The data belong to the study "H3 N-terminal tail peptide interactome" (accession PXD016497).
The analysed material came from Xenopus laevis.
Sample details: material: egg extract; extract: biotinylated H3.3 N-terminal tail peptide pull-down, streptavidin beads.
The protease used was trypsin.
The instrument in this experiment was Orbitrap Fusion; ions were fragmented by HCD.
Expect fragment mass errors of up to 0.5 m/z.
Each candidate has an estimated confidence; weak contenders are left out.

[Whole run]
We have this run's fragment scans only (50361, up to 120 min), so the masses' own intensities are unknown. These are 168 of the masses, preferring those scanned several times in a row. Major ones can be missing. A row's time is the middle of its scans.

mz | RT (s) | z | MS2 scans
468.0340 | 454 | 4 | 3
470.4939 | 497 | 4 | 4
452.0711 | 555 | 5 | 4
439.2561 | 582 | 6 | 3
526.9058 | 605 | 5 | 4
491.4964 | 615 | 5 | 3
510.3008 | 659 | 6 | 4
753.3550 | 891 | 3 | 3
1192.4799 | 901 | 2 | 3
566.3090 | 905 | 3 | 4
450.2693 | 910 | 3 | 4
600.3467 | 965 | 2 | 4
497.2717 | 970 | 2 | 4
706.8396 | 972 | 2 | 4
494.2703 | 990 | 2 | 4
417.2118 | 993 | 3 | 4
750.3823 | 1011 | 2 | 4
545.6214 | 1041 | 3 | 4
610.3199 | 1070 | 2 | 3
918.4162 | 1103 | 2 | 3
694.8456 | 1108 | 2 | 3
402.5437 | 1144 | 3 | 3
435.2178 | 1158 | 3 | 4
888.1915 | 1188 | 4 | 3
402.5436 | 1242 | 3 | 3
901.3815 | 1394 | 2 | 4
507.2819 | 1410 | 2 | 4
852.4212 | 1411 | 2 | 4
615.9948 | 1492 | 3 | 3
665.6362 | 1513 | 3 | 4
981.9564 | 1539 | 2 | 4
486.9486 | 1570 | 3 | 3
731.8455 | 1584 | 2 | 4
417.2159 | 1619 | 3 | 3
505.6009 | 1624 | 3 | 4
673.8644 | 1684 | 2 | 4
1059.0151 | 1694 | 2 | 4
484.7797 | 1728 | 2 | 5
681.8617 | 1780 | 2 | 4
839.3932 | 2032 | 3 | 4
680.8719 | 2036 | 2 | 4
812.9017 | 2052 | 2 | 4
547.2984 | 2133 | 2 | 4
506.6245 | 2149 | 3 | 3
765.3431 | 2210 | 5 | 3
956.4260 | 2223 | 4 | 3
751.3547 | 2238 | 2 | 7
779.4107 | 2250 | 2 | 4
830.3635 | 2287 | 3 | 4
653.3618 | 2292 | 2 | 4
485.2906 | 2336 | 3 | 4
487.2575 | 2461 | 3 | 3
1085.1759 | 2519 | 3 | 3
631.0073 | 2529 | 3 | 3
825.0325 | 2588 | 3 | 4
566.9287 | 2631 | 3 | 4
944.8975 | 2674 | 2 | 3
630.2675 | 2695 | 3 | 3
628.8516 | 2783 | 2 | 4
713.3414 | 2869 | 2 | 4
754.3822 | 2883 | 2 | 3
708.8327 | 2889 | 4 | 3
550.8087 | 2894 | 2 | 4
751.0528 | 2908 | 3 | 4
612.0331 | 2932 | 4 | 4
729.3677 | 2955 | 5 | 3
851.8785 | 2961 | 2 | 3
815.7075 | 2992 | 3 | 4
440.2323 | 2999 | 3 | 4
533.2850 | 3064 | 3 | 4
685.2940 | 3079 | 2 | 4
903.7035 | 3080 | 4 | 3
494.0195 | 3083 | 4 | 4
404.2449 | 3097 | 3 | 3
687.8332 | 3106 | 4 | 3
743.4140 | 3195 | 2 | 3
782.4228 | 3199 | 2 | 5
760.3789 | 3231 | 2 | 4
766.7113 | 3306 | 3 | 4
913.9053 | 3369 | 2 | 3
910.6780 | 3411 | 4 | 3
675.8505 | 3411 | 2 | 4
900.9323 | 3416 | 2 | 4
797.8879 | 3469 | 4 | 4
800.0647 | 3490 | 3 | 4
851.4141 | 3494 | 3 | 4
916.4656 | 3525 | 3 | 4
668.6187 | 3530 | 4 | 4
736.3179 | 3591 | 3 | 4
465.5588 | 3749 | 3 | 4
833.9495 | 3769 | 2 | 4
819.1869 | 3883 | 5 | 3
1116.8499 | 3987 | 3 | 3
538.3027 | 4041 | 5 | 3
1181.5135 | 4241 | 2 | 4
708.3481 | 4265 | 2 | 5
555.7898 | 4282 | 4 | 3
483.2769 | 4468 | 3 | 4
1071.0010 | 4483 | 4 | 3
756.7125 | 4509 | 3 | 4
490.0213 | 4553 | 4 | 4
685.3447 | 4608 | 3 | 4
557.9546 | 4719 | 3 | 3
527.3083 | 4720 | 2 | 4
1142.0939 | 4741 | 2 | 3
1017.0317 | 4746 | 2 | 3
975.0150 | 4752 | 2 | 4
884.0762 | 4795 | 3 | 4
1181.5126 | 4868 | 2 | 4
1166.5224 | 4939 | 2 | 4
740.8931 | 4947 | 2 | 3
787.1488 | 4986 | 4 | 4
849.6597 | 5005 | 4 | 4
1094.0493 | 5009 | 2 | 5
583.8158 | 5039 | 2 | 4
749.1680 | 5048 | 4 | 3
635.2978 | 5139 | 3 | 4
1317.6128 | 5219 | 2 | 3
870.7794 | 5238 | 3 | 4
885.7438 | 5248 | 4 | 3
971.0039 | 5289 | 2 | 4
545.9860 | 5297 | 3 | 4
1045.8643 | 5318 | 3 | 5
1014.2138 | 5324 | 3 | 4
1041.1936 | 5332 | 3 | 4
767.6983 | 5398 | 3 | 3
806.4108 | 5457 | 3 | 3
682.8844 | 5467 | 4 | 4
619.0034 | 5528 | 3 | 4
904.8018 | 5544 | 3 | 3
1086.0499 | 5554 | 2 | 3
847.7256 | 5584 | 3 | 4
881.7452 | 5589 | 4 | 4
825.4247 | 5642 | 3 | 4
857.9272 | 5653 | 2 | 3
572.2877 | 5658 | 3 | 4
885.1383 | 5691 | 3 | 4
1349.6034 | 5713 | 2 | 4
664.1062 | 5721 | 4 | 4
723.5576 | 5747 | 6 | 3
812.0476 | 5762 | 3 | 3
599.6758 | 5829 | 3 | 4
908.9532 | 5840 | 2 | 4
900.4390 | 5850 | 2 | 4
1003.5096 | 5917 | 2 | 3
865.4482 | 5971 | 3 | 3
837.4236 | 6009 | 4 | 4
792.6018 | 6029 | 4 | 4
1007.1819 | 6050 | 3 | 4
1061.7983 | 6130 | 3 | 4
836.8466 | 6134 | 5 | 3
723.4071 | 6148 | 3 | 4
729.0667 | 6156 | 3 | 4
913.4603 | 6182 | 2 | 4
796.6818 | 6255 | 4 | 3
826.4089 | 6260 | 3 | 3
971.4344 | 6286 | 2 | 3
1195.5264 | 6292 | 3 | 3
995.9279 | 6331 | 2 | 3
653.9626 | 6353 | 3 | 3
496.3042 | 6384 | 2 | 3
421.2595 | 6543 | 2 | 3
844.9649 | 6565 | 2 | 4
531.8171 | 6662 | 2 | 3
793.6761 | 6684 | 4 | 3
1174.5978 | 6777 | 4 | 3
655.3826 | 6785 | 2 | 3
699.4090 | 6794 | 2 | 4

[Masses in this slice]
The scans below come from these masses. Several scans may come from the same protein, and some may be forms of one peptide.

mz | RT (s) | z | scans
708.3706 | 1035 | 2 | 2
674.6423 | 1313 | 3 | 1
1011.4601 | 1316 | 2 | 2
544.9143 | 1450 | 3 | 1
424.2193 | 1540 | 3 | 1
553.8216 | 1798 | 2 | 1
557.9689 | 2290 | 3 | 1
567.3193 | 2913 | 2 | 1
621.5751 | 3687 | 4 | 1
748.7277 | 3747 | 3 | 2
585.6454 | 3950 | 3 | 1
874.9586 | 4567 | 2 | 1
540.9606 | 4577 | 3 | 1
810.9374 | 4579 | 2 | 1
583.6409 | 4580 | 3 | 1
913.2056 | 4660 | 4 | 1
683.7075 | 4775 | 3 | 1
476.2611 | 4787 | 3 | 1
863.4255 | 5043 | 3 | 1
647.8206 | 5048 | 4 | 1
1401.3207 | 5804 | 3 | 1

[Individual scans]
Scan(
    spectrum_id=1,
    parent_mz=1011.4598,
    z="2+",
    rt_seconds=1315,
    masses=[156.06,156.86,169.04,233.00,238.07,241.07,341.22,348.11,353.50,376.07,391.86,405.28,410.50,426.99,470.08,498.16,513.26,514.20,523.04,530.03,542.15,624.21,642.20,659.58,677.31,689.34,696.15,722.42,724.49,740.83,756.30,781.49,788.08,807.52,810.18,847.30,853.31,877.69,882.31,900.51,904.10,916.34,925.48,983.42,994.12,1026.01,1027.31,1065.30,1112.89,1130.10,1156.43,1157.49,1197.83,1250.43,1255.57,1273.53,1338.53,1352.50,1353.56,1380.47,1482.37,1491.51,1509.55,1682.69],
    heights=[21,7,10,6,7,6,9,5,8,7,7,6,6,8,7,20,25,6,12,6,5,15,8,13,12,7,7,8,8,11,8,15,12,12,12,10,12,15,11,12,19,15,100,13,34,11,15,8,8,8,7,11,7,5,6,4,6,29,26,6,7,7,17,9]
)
Ions assigned:
m/z 156.06: y1
m/z 642.20: y5
m/z 1027.31: y8
m/z 1156.43: y9
m/z 1255.57: y10
m/z 1352.50: y11
m/z 677.31: y11(2+)
m/z 925.48: y16(2+)
m/z 341.22: b4
m/z 1380.47: b13
m/z 1509.55: b14
m/z 624.21: y5-H2O
m/z 882.31: y7-NH3
m/z 916.34: y16-H2O(2+)
m/z 523.04: b6-H2O
m/z 1491.51: b14-H2O
m/z 513.26: y4 or a6
m/z 1353.56: y11 iso1
Leading candidate: TAPAAEEPVEKQEEPMEH
Assignment confidence: 0.99
Close rivals: none found

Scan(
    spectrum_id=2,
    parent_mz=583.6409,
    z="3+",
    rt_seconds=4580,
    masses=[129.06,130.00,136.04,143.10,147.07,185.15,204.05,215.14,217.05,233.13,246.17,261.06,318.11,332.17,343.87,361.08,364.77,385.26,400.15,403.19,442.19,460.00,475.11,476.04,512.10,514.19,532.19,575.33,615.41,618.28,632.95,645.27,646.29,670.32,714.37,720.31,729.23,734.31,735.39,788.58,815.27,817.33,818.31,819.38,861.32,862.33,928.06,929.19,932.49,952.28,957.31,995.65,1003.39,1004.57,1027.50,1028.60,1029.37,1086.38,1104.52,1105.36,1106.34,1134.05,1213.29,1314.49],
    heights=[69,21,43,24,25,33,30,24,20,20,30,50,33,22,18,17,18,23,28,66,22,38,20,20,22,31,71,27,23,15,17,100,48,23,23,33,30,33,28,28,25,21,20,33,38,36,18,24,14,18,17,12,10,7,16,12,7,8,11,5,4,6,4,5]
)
Ions assigned:
m/z 147.07: y1
m/z 204.05: y2
m/z 261.06: y3
m/z 332.17: y4
m/z 403.19: y5
m/z 532.19: y6
m/z 861.32: y9
m/z 932.49: y10
m/z 1003.39: y11
m/z 185.15: b4(2+)
m/z 817.33: b8
m/z 129.06: y1-H2O
m/z 514.19: y6-H2O
m/z 645.27: y7 or b6
m/z 1104.52: y12 or b11
m/z 136.04: imm(Y)
m/z 1004.57: y11 iso1
Leading candidate: LPGTIYTAASEIEAAGGK
Assignment confidence: 0.99
Close rivals: none found

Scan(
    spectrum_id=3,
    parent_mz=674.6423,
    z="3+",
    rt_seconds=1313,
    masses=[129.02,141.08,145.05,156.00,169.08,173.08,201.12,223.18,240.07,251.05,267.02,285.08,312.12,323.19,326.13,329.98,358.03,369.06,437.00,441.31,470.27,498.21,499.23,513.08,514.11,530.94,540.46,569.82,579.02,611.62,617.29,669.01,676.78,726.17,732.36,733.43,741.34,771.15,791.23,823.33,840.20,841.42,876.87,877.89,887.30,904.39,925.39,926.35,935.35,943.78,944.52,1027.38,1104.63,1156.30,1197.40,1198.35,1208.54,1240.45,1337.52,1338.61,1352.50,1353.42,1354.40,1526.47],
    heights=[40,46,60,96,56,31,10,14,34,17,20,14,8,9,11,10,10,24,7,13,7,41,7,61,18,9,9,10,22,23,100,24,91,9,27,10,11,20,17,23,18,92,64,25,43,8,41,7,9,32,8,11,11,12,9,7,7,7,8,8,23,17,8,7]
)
Same neutral mass as scan 1, at another charge and at about the same time. Shared peaks include that scan's y1, y8, y9, y11 and y16(2+).
Ions assigned:
m/z 156.00: y1
m/z 285.08: y2
m/z 513.08: y4
m/z 771.15: y6
m/z 1027.38: y8
m/z 1156.30: y9
m/z 1352.50: y11
m/z 676.78: y11(2+)
m/z 741.34: y12(2+)
m/z 841.42: y14(2+)
m/z 876.87: y15(2+)
m/z 925.39: y16(2+)
m/z 173.08: b2
m/z 498.21: b10(2+)
m/z 267.02: y2-H2O
m/z 569.82: y9-H2O(2+)
m/z 732.36: y12-H2O(2+)
m/z 145.05: a2
m/z 579.02: y9(2+) or y15-H2O(3+)
m/z 617.29: y16(3+) or b12-H2O(2+)
m/z 514.11: y4 iso1
m/z 1353.42: y11 iso1
Leading candidate: TAPAAEEPVEKQEEPMEH
Assignment confidence: 0.99
Close rivals: none found

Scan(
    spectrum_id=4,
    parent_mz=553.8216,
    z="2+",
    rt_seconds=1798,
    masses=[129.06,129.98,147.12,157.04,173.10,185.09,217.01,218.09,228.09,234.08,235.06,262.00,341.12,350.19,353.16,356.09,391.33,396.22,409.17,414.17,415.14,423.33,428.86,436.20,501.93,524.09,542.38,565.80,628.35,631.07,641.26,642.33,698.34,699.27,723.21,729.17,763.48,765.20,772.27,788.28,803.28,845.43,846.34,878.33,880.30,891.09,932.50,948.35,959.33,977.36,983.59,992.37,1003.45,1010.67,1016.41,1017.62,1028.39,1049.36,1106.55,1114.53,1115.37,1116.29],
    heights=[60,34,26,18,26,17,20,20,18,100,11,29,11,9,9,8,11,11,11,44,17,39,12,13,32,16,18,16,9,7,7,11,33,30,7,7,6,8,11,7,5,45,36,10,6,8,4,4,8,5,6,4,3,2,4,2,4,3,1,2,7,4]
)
Ions assigned:
m/z 147.12: y1
m/z 218.09: y2
m/z 414.17: y4
m/z 542.38: y5
m/z 641.26: y6
m/z 698.34: y7
m/z 350.19: y7(2+)
m/z 845.43: y8
m/z 423.33: y8(2+)
m/z 992.37: y9
m/z 262.00: b2
m/z 409.17: b3
m/z 129.06: y1-H2O
m/z 396.22: y4-H2O
m/z 772.27: b7-H2O
m/z 234.08: a2
m/z 932.50: a9
m/z 415.14: y4 iso1
Leading candidate: NFFGVKPVAK
Assignment confidence: 0.99
Close rivals: none found

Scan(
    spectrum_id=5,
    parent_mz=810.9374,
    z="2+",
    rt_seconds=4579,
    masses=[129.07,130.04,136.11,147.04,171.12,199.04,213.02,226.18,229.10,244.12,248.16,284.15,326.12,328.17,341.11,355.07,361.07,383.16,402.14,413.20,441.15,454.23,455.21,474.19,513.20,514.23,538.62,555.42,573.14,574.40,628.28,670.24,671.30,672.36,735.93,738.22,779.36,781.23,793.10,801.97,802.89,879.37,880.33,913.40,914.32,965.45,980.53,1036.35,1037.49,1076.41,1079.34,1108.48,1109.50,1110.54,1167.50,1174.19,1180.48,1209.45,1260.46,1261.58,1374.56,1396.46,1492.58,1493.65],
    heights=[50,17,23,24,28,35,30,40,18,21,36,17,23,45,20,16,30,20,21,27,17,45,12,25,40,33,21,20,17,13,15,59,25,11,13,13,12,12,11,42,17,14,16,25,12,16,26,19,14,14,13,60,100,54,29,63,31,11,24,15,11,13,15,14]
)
Ions assigned:
m/z 147.04: y1
m/z 248.16: y2
m/z 361.07: y3
m/z 474.19: y4
m/z 779.36: y7
m/z 965.45: y9
m/z 1036.35: y10
m/z 1167.50: y11
m/z 1492.58: y14
m/z 226.18: b2
m/z 341.11: b3
m/z 454.23: b4
m/z 913.40: b9
m/z 1076.41: b10
m/z 574.40: b11(2+)
m/z 1260.46: b12
m/z 129.07: y1-H2O
m/z 628.28: a6
m/z 801.97: parent-H2O(2+)
m/z 136.11: imm(Y)
m/z 455.21: b4 iso1
m/z 914.32: b9 iso1
m/z 1037.49: y10 iso1
m/z 1261.58: b12 iso1
m/z 1493.65: y14 iso1
Leading candidate: KPDIMADAAYAILTK
Assignment confidence: 0.99
Close rivals: none found

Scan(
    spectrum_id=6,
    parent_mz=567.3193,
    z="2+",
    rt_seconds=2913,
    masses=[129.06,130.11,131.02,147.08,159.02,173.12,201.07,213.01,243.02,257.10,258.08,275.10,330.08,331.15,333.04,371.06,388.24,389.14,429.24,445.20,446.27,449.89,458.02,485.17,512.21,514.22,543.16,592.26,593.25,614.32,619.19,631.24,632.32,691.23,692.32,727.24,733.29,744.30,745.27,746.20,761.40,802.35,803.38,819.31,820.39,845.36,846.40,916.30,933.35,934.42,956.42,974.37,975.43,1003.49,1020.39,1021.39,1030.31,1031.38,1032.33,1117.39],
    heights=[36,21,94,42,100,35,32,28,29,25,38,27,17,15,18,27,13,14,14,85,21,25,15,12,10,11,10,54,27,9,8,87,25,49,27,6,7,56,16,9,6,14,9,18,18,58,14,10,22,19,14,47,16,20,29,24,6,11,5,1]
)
Ions assigned:
m/z 147.08: y1
m/z 331.15: y3
m/z 445.20: y4
m/z 592.26: y5
m/z 691.23: y6
m/z 819.31: y7
m/z 933.35: y8
m/z 1020.39: y9
m/z 201.07: b2
m/z 129.06: y1-H2O
m/z 243.02: y2-NH3
m/z 802.35: y7-NH3
m/z 1003.49: y9-NH3
m/z 173.12: a2
m/z 514.22: a5
m/z 446.27: y4 iso1
m/z 593.25: y5 iso1
m/z 692.32: y6 iso1
m/z 1021.39: y9 iso1
Leading candidate: LSNQVFNALK
Assignment confidence: 0.99
Close rivals: none found

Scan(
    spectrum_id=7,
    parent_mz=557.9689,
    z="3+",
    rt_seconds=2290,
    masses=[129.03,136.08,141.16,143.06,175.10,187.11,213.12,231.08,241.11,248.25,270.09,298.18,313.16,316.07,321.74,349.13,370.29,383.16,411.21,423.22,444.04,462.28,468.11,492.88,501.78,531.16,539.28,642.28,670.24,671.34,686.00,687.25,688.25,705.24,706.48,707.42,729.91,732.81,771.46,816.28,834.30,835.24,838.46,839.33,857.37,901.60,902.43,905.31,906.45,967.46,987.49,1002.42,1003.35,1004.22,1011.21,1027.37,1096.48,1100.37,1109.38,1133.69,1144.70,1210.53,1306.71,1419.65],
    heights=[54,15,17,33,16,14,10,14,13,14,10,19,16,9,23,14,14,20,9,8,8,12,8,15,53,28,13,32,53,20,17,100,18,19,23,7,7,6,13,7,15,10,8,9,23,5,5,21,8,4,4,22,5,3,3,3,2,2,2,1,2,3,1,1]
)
Ions assigned:
m/z 349.13: y3
m/z 175.10: y3(2+)
m/z 462.28: y4
m/z 705.24: y6
m/z 834.30: y7
m/z 905.31: y8
m/z 1002.42: y9
m/z 501.78: y9(2+)
m/z 670.24: b6
m/z 838.46: b8
m/z 967.46: b9
m/z 1210.53: b11
m/z 129.03: y1-H2O
m/z 231.08: y2-NH3
m/z 687.25: y6-H2O
m/z 816.28: y7-H2O
m/z 492.88: y9-H2O(2+)
m/z 143.06: a2
m/z 642.28: a6
m/z 411.21: b8-NH3(2+) or b8-H2O(2+)
m/z 671.34: b6 iso1
m/z 835.24: y7 iso1
m/z 906.45: y8 iso1
m/z 1003.35: y9 iso1
Leading candidate: GLRETLPAEQDLTTK
Assignment confidence: 0.99
Close rivals: none found

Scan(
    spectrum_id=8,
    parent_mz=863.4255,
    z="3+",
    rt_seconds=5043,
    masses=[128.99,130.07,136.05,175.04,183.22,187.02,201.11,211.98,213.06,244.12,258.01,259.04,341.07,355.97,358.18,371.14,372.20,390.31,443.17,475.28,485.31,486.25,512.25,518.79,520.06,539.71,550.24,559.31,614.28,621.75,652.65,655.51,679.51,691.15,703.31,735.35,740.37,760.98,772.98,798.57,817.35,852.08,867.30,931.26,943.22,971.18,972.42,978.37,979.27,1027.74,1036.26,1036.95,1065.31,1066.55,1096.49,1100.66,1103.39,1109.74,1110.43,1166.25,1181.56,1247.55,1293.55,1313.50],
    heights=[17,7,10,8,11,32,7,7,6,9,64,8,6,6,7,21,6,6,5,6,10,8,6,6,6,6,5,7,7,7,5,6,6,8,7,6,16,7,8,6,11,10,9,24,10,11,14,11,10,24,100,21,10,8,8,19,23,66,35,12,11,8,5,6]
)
Ions assigned:
m/z 485.31: y4
m/z 614.28: y5
m/z 679.51: y11(2+)
m/z 817.35: y13(2+)
m/z 867.30: y14(2+)
m/z 931.26: y15(2+)
m/z 1036.26: y17(2+)
m/z 691.15: y17(3+)
m/z 740.37: y18(3+)
m/z 1166.25: y19(2+)
m/z 187.02: b2
m/z 258.01: b3
m/z 128.99: y1-H2O
m/z 371.14: y3 or b4
m/z 1100.66: b19-H2O(2+) or y18-H2O(2+)
m/z 1109.74: y18(2+) or b19(2+)
Leading candidate: DAAIFPIQVEFTREVEEENHSK
Assignment confidence: 0.99
Close rivals: none found

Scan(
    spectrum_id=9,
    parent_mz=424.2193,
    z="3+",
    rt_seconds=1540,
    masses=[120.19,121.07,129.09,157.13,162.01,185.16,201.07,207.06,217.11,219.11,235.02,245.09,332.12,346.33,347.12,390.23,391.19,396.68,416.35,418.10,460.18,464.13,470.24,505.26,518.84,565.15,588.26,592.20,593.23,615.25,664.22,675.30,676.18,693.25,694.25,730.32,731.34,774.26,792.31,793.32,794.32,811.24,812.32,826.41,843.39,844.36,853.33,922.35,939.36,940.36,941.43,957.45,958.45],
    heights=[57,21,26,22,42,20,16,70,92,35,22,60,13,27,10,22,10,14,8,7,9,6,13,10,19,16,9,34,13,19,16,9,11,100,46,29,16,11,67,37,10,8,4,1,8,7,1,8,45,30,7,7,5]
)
Ions assigned:
m/z 390.23: y3
m/z 505.26: y4
m/z 592.20: y5
m/z 693.25: y6
m/z 792.31: y7
m/z 396.68: y7(2+)
m/z 939.36: y8
m/z 470.24: y8(2+)
m/z 518.84: y9(2+)
m/z 235.02: b2
m/z 332.12: b3
m/z 129.09: y1-H2O
m/z 675.30: y6-H2O
m/z 922.35: y8-NH3
m/z 207.06: a2
m/z 418.10: parent-H2O(3+)
m/z 593.23: y5 iso1
m/z 694.25: y6 iso1
m/z 793.32: y7 iso1
m/z 940.36: y8 iso1
Leading candidate: FSPFVTSDRSK
Assignment confidence: 0.99
Close rivals: none found

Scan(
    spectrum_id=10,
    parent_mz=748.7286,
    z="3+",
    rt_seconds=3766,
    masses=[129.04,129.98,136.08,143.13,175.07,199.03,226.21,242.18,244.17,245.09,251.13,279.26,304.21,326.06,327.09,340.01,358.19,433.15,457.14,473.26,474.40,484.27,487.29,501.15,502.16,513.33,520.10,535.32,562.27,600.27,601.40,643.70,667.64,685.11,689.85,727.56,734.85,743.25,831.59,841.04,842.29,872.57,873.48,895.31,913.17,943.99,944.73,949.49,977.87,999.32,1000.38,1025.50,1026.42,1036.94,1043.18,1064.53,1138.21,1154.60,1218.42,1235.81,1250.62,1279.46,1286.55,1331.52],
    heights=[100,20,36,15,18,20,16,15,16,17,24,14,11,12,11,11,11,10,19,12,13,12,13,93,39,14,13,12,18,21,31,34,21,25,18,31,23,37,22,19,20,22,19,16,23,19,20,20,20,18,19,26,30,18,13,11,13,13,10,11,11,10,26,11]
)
Ions assigned:
m/z 175.07: y1
m/z 501.15: y5
m/z 251.13: y5(2+)
m/z 600.27: y6
m/z 842.29: y8
m/z 457.14: y9(2+)
m/z 1026.42: y10
m/z 1286.55: y12
m/z 643.70: y12(2+)
m/z 520.10: y14(3+)
m/z 943.99: y17(2+)
m/z 1218.42: b10
m/z 1331.52: b11
m/z 872.57: b15(2+)
m/z 895.31: y9-H2O
m/z 340.01: b3-H2O
m/z 1000.38: y18(2+) or b18(2+)
m/z 502.16: y5 iso1
Leading candidate: EDLTEVRDM[+15.9949]LLANKVPASAR
Assignment confidence: 0.99
Close rivals: none found

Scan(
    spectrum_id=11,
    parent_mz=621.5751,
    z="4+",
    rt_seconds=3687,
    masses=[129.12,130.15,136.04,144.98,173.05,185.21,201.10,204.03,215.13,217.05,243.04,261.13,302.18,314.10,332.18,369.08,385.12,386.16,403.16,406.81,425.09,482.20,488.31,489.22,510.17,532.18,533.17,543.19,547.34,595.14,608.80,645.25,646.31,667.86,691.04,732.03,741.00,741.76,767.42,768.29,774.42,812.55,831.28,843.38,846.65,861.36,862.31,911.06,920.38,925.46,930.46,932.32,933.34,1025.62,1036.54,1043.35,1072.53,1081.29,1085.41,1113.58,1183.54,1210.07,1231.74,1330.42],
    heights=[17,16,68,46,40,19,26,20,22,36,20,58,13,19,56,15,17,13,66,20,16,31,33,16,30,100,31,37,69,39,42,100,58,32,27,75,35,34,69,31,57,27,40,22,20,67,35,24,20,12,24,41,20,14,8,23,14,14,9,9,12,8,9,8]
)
Relative to scan 2, the neutral mass is about 734.37 Da heavier. Shared peaks include scan 2's y2, y3, y4, y5, y6, y9 and y10.
Ions assigned:
m/z 204.03: y2
m/z 261.13: y3
m/z 332.18: y4
m/z 403.16: y5
m/z 532.18: y6
m/z 645.25: y7
m/z 774.42: y8
m/z 861.36: y9
m/z 932.32: y10
m/z 691.04: y14(2+)
m/z 173.05: b2
m/z 302.18: b3
m/z 510.17: b5
m/z 608.80: b12(2+)
m/z 741.00: b14(2+)
m/z 920.38: b18(2+)
m/z 129.12: y1-H2O
m/z 243.04: y3-H2O
m/z 314.10: y4-H2O
m/z 385.12: y5-H2O
m/z 843.38: y9-H2O
m/z 732.03: b14-H2O(2+)
m/z 767.42: b15-H2O(2+)
m/z 911.06: b18-H2O(2+)
m/z 144.98: a2
m/z 930.46: y19-NH3(2+) or y19-H2O(2+)
m/z 136.04: imm(Y)
m/z 533.17: y6 iso1
m/z 862.31: y9 iso1
m/z 933.34: y10 iso1
Leading candidate: TAEAHPKLPGTIYTAASEIEAAGGK
Assignment confidence: 0.99
Close rivals: none found

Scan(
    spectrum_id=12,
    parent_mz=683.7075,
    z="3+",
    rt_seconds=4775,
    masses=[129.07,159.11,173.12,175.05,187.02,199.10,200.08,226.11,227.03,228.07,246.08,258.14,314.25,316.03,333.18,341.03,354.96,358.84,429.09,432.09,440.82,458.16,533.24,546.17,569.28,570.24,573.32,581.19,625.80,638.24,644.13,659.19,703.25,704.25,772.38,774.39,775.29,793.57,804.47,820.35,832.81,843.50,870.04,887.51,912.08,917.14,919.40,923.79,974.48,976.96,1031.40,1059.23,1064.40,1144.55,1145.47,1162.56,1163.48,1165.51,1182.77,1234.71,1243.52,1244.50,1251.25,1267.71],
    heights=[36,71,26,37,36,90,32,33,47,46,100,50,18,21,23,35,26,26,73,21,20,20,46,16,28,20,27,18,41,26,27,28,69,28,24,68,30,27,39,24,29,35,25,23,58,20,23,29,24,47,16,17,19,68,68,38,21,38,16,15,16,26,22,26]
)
Ions assigned:
m/z 175.05: y1
m/z 246.08: y2
m/z 432.09: y4
m/z 533.24: y5
m/z 703.25: y7
m/z 774.39: y8
m/z 887.51: y9
m/z 974.48: y10
m/z 1144.55: y12
m/z 1243.52: y13
m/z 912.08: y18(2+)
m/z 227.03: b2
m/z 341.03: b3
m/z 1162.56: b11
m/z 638.24: b12(2+)
m/z 199.10: a2
m/z 704.25: y7 iso1
m/z 775.29: y8 iso1
m/z 1163.48: b11 iso1
Leading candidate: ILNVDNHVGISIAGLTADAR
Assignment confidence: 0.99
Close rivals: none found

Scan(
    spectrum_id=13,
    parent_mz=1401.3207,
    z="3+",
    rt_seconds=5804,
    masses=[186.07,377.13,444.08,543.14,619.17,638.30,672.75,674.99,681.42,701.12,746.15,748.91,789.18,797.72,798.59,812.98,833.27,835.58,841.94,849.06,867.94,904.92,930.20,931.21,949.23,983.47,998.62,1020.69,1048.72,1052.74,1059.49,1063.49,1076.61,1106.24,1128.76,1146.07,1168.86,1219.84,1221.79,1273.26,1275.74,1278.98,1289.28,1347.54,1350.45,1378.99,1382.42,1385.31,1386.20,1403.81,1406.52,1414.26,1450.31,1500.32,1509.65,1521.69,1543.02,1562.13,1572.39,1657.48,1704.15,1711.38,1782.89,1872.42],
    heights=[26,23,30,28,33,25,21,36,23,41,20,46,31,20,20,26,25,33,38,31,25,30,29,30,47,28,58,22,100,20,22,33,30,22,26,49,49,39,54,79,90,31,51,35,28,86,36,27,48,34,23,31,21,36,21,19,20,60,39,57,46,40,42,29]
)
Ions assigned: no ion series assigned
Leading candidate: none found

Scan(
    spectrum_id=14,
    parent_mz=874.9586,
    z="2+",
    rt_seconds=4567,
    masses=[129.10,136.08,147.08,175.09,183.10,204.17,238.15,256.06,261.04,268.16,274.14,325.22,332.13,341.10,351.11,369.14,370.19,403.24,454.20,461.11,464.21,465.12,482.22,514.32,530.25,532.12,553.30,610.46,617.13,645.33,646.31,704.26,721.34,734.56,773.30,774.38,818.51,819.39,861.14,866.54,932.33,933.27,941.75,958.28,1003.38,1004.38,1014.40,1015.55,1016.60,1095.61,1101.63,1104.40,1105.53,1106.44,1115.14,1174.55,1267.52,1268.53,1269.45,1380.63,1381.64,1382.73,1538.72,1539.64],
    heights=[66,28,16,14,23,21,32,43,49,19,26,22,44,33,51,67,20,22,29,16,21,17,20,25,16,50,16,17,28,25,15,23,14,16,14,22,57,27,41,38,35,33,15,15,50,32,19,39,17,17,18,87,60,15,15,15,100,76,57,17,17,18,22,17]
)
The same neutral mass as scan 2, in a different charge state and at about the same time. Recurring here: scan 2's y2, y3, y4, y5, y6, y9, y10 and y11.
Ions assigned:
m/z 147.08: y1
m/z 204.17: y2
m/z 261.04: y3
m/z 332.13: y4
m/z 403.24: y5
m/z 532.12: y6
m/z 774.38: y8
m/z 861.14: y9
m/z 932.33: y10
m/z 1003.38: y11
m/z 1104.40: y12
m/z 1267.52: y13
m/z 1380.63: y14
m/z 1538.72: y16
m/z 818.51: y17(2+)
m/z 268.16: b3
m/z 369.14: b4
m/z 482.22: b5
m/z 351.11: b4-H2O
m/z 464.21: b5-H2O
m/z 183.10: a2
m/z 341.10: a4
m/z 454.20: a5
m/z 645.33: b6 or y7
m/z 136.08: imm(Y)
m/z 370.19: b4 iso1
m/z 1004.38: y11 iso1
m/z 1105.53: y12 iso1
m/z 1268.53: y13 iso1
m/z 1381.64: y14 iso1
m/z 1539.64: y16 iso1
Leading candidate: LPGTIYTAASEIEAAGGK
Assignment confidence: 0.99
Close rivals: none found

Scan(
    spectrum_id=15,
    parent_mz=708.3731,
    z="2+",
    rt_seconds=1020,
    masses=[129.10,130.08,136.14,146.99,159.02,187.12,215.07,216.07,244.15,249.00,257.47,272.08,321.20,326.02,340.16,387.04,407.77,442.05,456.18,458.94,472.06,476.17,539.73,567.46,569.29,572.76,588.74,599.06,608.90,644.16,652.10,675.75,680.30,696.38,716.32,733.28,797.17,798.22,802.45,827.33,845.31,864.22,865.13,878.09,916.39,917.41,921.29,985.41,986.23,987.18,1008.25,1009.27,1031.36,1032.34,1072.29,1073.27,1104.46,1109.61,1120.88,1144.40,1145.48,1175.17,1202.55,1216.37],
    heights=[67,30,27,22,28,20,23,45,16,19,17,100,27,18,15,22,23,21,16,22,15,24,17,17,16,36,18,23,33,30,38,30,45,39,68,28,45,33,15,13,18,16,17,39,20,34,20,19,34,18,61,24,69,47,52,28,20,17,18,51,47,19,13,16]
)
Ions assigned:
m/z 146.99: y1
m/z 716.32: y6
m/z 845.31: y7
m/z 916.39: y8
m/z 458.94: y8(2+)
m/z 1031.36: y9
m/z 1144.40: y10
m/z 572.76: y10(2+)
m/z 159.02: b2
m/z 272.08: b3
m/z 797.17: b8
m/z 129.10: y1-H2O
m/z 387.04: y3-NH3
m/z 827.33: y7-H2O
m/z 244.15: a3
m/z 1032.34: y9 iso1
Leading candidate: SALLDAEPSQEKK
Assignment confidence: 0.99
Close rivals: none found

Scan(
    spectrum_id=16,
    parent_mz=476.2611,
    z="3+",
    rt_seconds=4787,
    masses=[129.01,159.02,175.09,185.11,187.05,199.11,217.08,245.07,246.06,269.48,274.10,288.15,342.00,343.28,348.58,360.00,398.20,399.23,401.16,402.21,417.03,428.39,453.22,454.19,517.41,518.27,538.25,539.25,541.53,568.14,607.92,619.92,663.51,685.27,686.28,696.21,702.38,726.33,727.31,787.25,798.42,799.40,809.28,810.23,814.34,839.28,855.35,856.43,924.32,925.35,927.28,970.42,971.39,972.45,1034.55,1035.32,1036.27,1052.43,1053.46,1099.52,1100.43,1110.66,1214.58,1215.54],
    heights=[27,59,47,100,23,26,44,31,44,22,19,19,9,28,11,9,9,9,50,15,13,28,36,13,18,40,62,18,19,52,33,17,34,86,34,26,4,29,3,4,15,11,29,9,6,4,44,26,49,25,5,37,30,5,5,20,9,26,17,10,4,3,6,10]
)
Ions assigned:
m/z 175.09: y1
m/z 288.15: y2
m/z 401.16: y3
m/z 538.25: y4
m/z 269.48: y4(2+)
m/z 685.27: y5
m/z 343.28: y5(2+)
m/z 798.42: y6
m/z 855.35: y7
m/z 428.39: y7(2+)
m/z 970.42: y8
m/z 1099.52: y9
m/z 1214.58: y10
m/z 607.92: y10(2+)
m/z 185.11: a2
m/z 402.21: y3 iso1
m/z 539.25: y4 iso1
m/z 686.28: y5 iso1
m/z 856.43: y7 iso1
m/z 1100.43: y9 iso1
Leading candidate: VIDEDGLFHLIR
Assignment confidence: 0.99
Close rivals: none found

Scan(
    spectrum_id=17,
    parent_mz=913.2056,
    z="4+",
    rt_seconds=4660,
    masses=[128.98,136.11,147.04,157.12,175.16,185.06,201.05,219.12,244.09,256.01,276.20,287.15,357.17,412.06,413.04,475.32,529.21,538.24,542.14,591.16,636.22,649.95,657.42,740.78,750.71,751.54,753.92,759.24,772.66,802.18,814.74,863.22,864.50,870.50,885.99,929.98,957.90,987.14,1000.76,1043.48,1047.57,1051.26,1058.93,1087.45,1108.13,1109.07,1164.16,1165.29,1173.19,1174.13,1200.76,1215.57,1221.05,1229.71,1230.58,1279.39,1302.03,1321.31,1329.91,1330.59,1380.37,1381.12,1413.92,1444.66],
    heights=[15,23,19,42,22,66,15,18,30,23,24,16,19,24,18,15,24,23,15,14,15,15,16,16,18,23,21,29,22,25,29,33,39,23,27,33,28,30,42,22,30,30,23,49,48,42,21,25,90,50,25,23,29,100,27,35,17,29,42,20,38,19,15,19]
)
Ions assigned:
m/z 175.16: y1
m/z 538.24: y4
m/z 863.22: y7
m/z 1000.76: y8
m/z 1215.57: y10
m/z 1330.59: y11
m/z 987.14: y17(2+)
m/z 1051.26: y18(2+)
m/z 1173.19: y20(2+)
m/z 1229.71: y21(2+)
m/z 1279.39: y22(2+)
m/z 1329.91: y23(2+)
m/z 1380.37: y24(2+)
m/z 1444.66: y25(2+)
m/z 185.06: b2
m/z 256.01: b3
m/z 357.17: b4
m/z 244.09: y2-H2O
m/z 636.22: y5-NH3
m/z 1164.16: y20-H2O(2+)
m/z 157.12: a2
m/z 929.98: y16(2+) or b26(3+)
m/z 136.11: imm(Y)
Leading candidate: ALATTSAFQTTVIEDQNTQEAVDSKHPLDYLSR
Assignment confidence: 0.99
Close rivals: none found

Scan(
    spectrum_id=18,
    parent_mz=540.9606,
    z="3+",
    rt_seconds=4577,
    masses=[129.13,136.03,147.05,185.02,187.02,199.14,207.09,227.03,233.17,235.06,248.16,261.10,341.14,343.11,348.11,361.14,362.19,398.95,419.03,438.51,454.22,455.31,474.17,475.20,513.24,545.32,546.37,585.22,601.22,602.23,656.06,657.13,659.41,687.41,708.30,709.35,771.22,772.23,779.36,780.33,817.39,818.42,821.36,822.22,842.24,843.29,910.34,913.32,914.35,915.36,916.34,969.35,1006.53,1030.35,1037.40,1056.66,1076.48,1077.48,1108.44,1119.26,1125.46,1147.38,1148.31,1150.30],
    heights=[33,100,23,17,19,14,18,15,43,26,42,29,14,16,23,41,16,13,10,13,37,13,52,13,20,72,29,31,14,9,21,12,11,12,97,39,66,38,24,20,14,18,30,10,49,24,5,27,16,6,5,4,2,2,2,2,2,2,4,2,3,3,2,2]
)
Same neutral mass as scan 5, in a different charge state and at about the same time. The peaks in common include that scan's b4, b9, b10, y1, y2, y3, y4 and y7.
Ions assigned:
m/z 147.05: y1
m/z 248.16: y2
m/z 361.14: y3
m/z 474.17: y4
m/z 545.32: y5
m/z 708.30: y6
m/z 779.36: y7
m/z 341.14: b3
m/z 454.22: b4
m/z 585.22: b5
m/z 771.22: b7
m/z 842.24: b8
m/z 913.32: b9
m/z 1076.48: b10
m/z 1147.38: b11
m/z 687.41: b13(2+)
m/z 343.11: y3-H2O
m/z 136.03: imm(Y)
m/z 455.31: b4 iso1
m/z 475.20: y4 iso1
m/z 546.37: y5 iso1
m/z 709.35: y6 iso1
m/z 772.23: b7 iso1
m/z 843.29: b8 iso1
m/z 914.35: b9 iso1
Leading candidate: KPDIMADAAYAILTK
Assignment confidence: 0.99
Close rivals: none found

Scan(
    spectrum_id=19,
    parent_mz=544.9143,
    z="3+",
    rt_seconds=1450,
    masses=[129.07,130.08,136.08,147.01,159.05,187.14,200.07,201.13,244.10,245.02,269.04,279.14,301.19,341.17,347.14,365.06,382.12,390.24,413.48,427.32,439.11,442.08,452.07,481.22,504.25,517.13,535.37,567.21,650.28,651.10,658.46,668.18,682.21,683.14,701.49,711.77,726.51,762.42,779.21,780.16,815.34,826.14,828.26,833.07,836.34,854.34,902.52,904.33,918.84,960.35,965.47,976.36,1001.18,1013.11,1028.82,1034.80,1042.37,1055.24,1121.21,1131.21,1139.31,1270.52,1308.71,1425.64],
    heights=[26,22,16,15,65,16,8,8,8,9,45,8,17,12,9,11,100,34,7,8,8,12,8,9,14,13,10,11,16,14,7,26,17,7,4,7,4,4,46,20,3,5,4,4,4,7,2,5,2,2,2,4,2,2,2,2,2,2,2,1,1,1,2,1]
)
Ions assigned:
m/z 147.01: y1
m/z 439.11: y3
m/z 567.21: y4
m/z 682.21: y5
m/z 779.21: y6
m/z 390.24: y6(2+)
m/z 965.47: y7
m/z 365.06: b3
m/z 452.07: b4
m/z 668.18: b6
m/z 854.34: b7
m/z 129.07: y1-H2O
m/z 347.14: b3-H2O
m/z 650.28: b6-H2O
m/z 836.34: b7-H2O
m/z 200.07: a2
m/z 136.08: imm(Y)
m/z 159.05: imm(W)
m/z 683.14: y5 iso1
m/z 780.16: y6 iso1
Leading candidate: NIHSSEWPDQYEK
Assignment confidence: 0.99
Close rivals: none found

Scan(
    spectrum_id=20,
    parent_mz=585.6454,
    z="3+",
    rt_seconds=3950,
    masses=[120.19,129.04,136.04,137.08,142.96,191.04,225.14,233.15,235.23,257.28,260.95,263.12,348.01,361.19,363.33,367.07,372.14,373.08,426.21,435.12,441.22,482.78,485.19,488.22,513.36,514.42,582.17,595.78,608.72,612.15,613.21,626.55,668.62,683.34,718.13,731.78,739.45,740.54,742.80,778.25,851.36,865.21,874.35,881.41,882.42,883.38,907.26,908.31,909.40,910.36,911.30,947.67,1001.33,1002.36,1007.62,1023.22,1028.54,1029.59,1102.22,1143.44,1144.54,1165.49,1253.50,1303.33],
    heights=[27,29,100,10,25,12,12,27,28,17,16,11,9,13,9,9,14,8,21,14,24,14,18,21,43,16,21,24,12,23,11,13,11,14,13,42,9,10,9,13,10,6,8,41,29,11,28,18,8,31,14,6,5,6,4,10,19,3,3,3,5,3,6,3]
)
Ions assigned:
m/z 513.36: y4
m/z 257.28: y4(2+)
m/z 612.15: y5
m/z 881.41: y8
m/z 441.22: y8(2+)
m/z 1165.49: y10
m/z 683.34: y12(2+)
m/z 731.78: y13(2+)
m/z 874.35: b7
m/z 1143.44: b10
m/z 129.04: y1-H2O
m/z 372.14: b3-H2O
m/z 485.19: b4-H2O
m/z 1028.54: y9 or b9
m/z 120.19: imm(F)
m/z 136.04: imm(Y)
m/z 514.42: y4 iso1
m/z 613.21: y5 iso1
m/z 882.42: y8 iso1
Leading candidate: [+42.0106]-SYPLSHFPGDVPLRK
Assignment confidence: 0.99
Close rivals: none found

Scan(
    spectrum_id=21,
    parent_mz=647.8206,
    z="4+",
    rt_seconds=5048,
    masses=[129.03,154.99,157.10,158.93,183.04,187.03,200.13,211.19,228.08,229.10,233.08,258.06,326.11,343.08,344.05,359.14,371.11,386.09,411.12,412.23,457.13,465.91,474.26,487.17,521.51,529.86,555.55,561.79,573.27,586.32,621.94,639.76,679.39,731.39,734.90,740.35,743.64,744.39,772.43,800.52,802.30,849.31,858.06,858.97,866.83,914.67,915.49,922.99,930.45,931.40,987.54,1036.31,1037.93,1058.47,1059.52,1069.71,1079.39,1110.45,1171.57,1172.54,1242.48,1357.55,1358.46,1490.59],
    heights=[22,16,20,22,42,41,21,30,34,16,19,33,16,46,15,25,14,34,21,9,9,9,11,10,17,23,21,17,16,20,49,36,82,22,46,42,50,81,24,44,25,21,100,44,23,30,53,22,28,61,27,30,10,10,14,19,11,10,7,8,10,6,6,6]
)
Same neutral mass as scan 8, at another charge and at about the same time. Shared peaks include scan 8's b2, b3, y11(2+), y14(2+), y15(2+), y17(2+) and y18(3+).
Ions assigned:
m/z 1357.55: y11
m/z 679.39: y11(2+)
m/z 866.83: y14(2+)
m/z 931.40: y15(2+)
m/z 987.54: y16(2+)
m/z 1036.31: y17(2+)
m/z 740.35: y18(3+)
m/z 187.03: b2
m/z 258.06: b3
m/z 129.03: y1-H2O
m/z 800.52: b14-H2O(2+)
m/z 914.67: b16-H2O(2+)
m/z 158.93: a2
m/z 371.11: y3 or b4
Leading candidate: DAAIFPIQVEFTREVEEENHSK
Assignment confidence: 0.90
Close rivals: none found

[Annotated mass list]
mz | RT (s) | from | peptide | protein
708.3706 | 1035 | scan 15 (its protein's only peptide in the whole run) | SALLDAEPSQEKK | glrx5.S (rests on one peptide)
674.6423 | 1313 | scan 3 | TAPAAEEPVEKQEEPMEH | psma1.L
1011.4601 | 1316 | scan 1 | TAPAAEEPVEKQEEPMEH | psma1.L
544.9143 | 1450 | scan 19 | NIHSSEWPDQYEK | a variant or close relative of rtraf
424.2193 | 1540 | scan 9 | FSPFVTSDRSK | KOW domain-containing protein (A0A974DDC3)
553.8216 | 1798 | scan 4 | NFFGVKPVAK | rfc1.L
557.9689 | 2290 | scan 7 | GLRETLPAEQDLTTK | psma1.L
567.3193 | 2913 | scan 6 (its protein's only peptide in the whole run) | LSNQVFNALK | riok3.S (rests on one peptide)
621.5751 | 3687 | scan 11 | TAEAHPKLPGTIYTAASEIEAAGGK | hsdl2
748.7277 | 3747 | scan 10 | EDLTEVRDM[+15.9949]LLANKVPASAR | rplp0.L
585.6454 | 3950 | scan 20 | [+42.0106]-SYPLSHFPGDVPLRK | Deacetylase sirtuin-type domain-containing protein (A0A974HSF1)
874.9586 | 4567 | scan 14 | LPGTIYTAASEIEAAGGK | hsdl2
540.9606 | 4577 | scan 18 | KPDIMADAAYAILTK | hsdl2
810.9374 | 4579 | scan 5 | KPDIMADAAYAILTK | hsdl2
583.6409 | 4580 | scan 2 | LPGTIYTAASEIEAAGGK | hsdl2
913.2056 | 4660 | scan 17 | ALATTSAFQTTVIEDQNTQEAVDSKHPLDYLSR | Deacetylase sirtuin-type domain-containing protein (A0A974HSF1)
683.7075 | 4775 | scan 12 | ILNVDNHVGISIAGLTADAR | psma1.L
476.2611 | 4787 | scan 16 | VIDEDGLFHLIR | rfc1.L
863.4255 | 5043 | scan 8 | DAAIFPIQVEFTREVEEENHSK | hyou1.S
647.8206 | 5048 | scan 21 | DAAIFPIQVEFTREVEEENHSK | hyou1.S
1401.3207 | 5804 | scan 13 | unknown | -

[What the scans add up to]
- Scans 1, 3, 7 and 12: 3 peptides of Proteasome subunit alpha type (psma1.L, Q58E21). These scans cover residues 63-82, 194-208 and 244-261 of its 261 residues.
- Scans 2, 5, 11, 14 and 18: 3 peptides of Hydroxysteroid dehydrogenase-like protein 2 (hsdl2, Q6PAY8). These scans cover residues 43-67 and 220-234 of its 417 residues.
- Scans 4 and 16: 2 peptides of Replication factor C subunit 1 (rfc1.L, A0A974DXM6). These scans cover residues 5-14 and 461-472 of its 1147 residues.
- Scans 17 and 20: 2 peptides of Deacetylase sirtuin-type domain-containing protein (XELAEV_18016856mg, A0A974HSF1). These scans cover residues 2-16 and 38-70 of its 385 residues.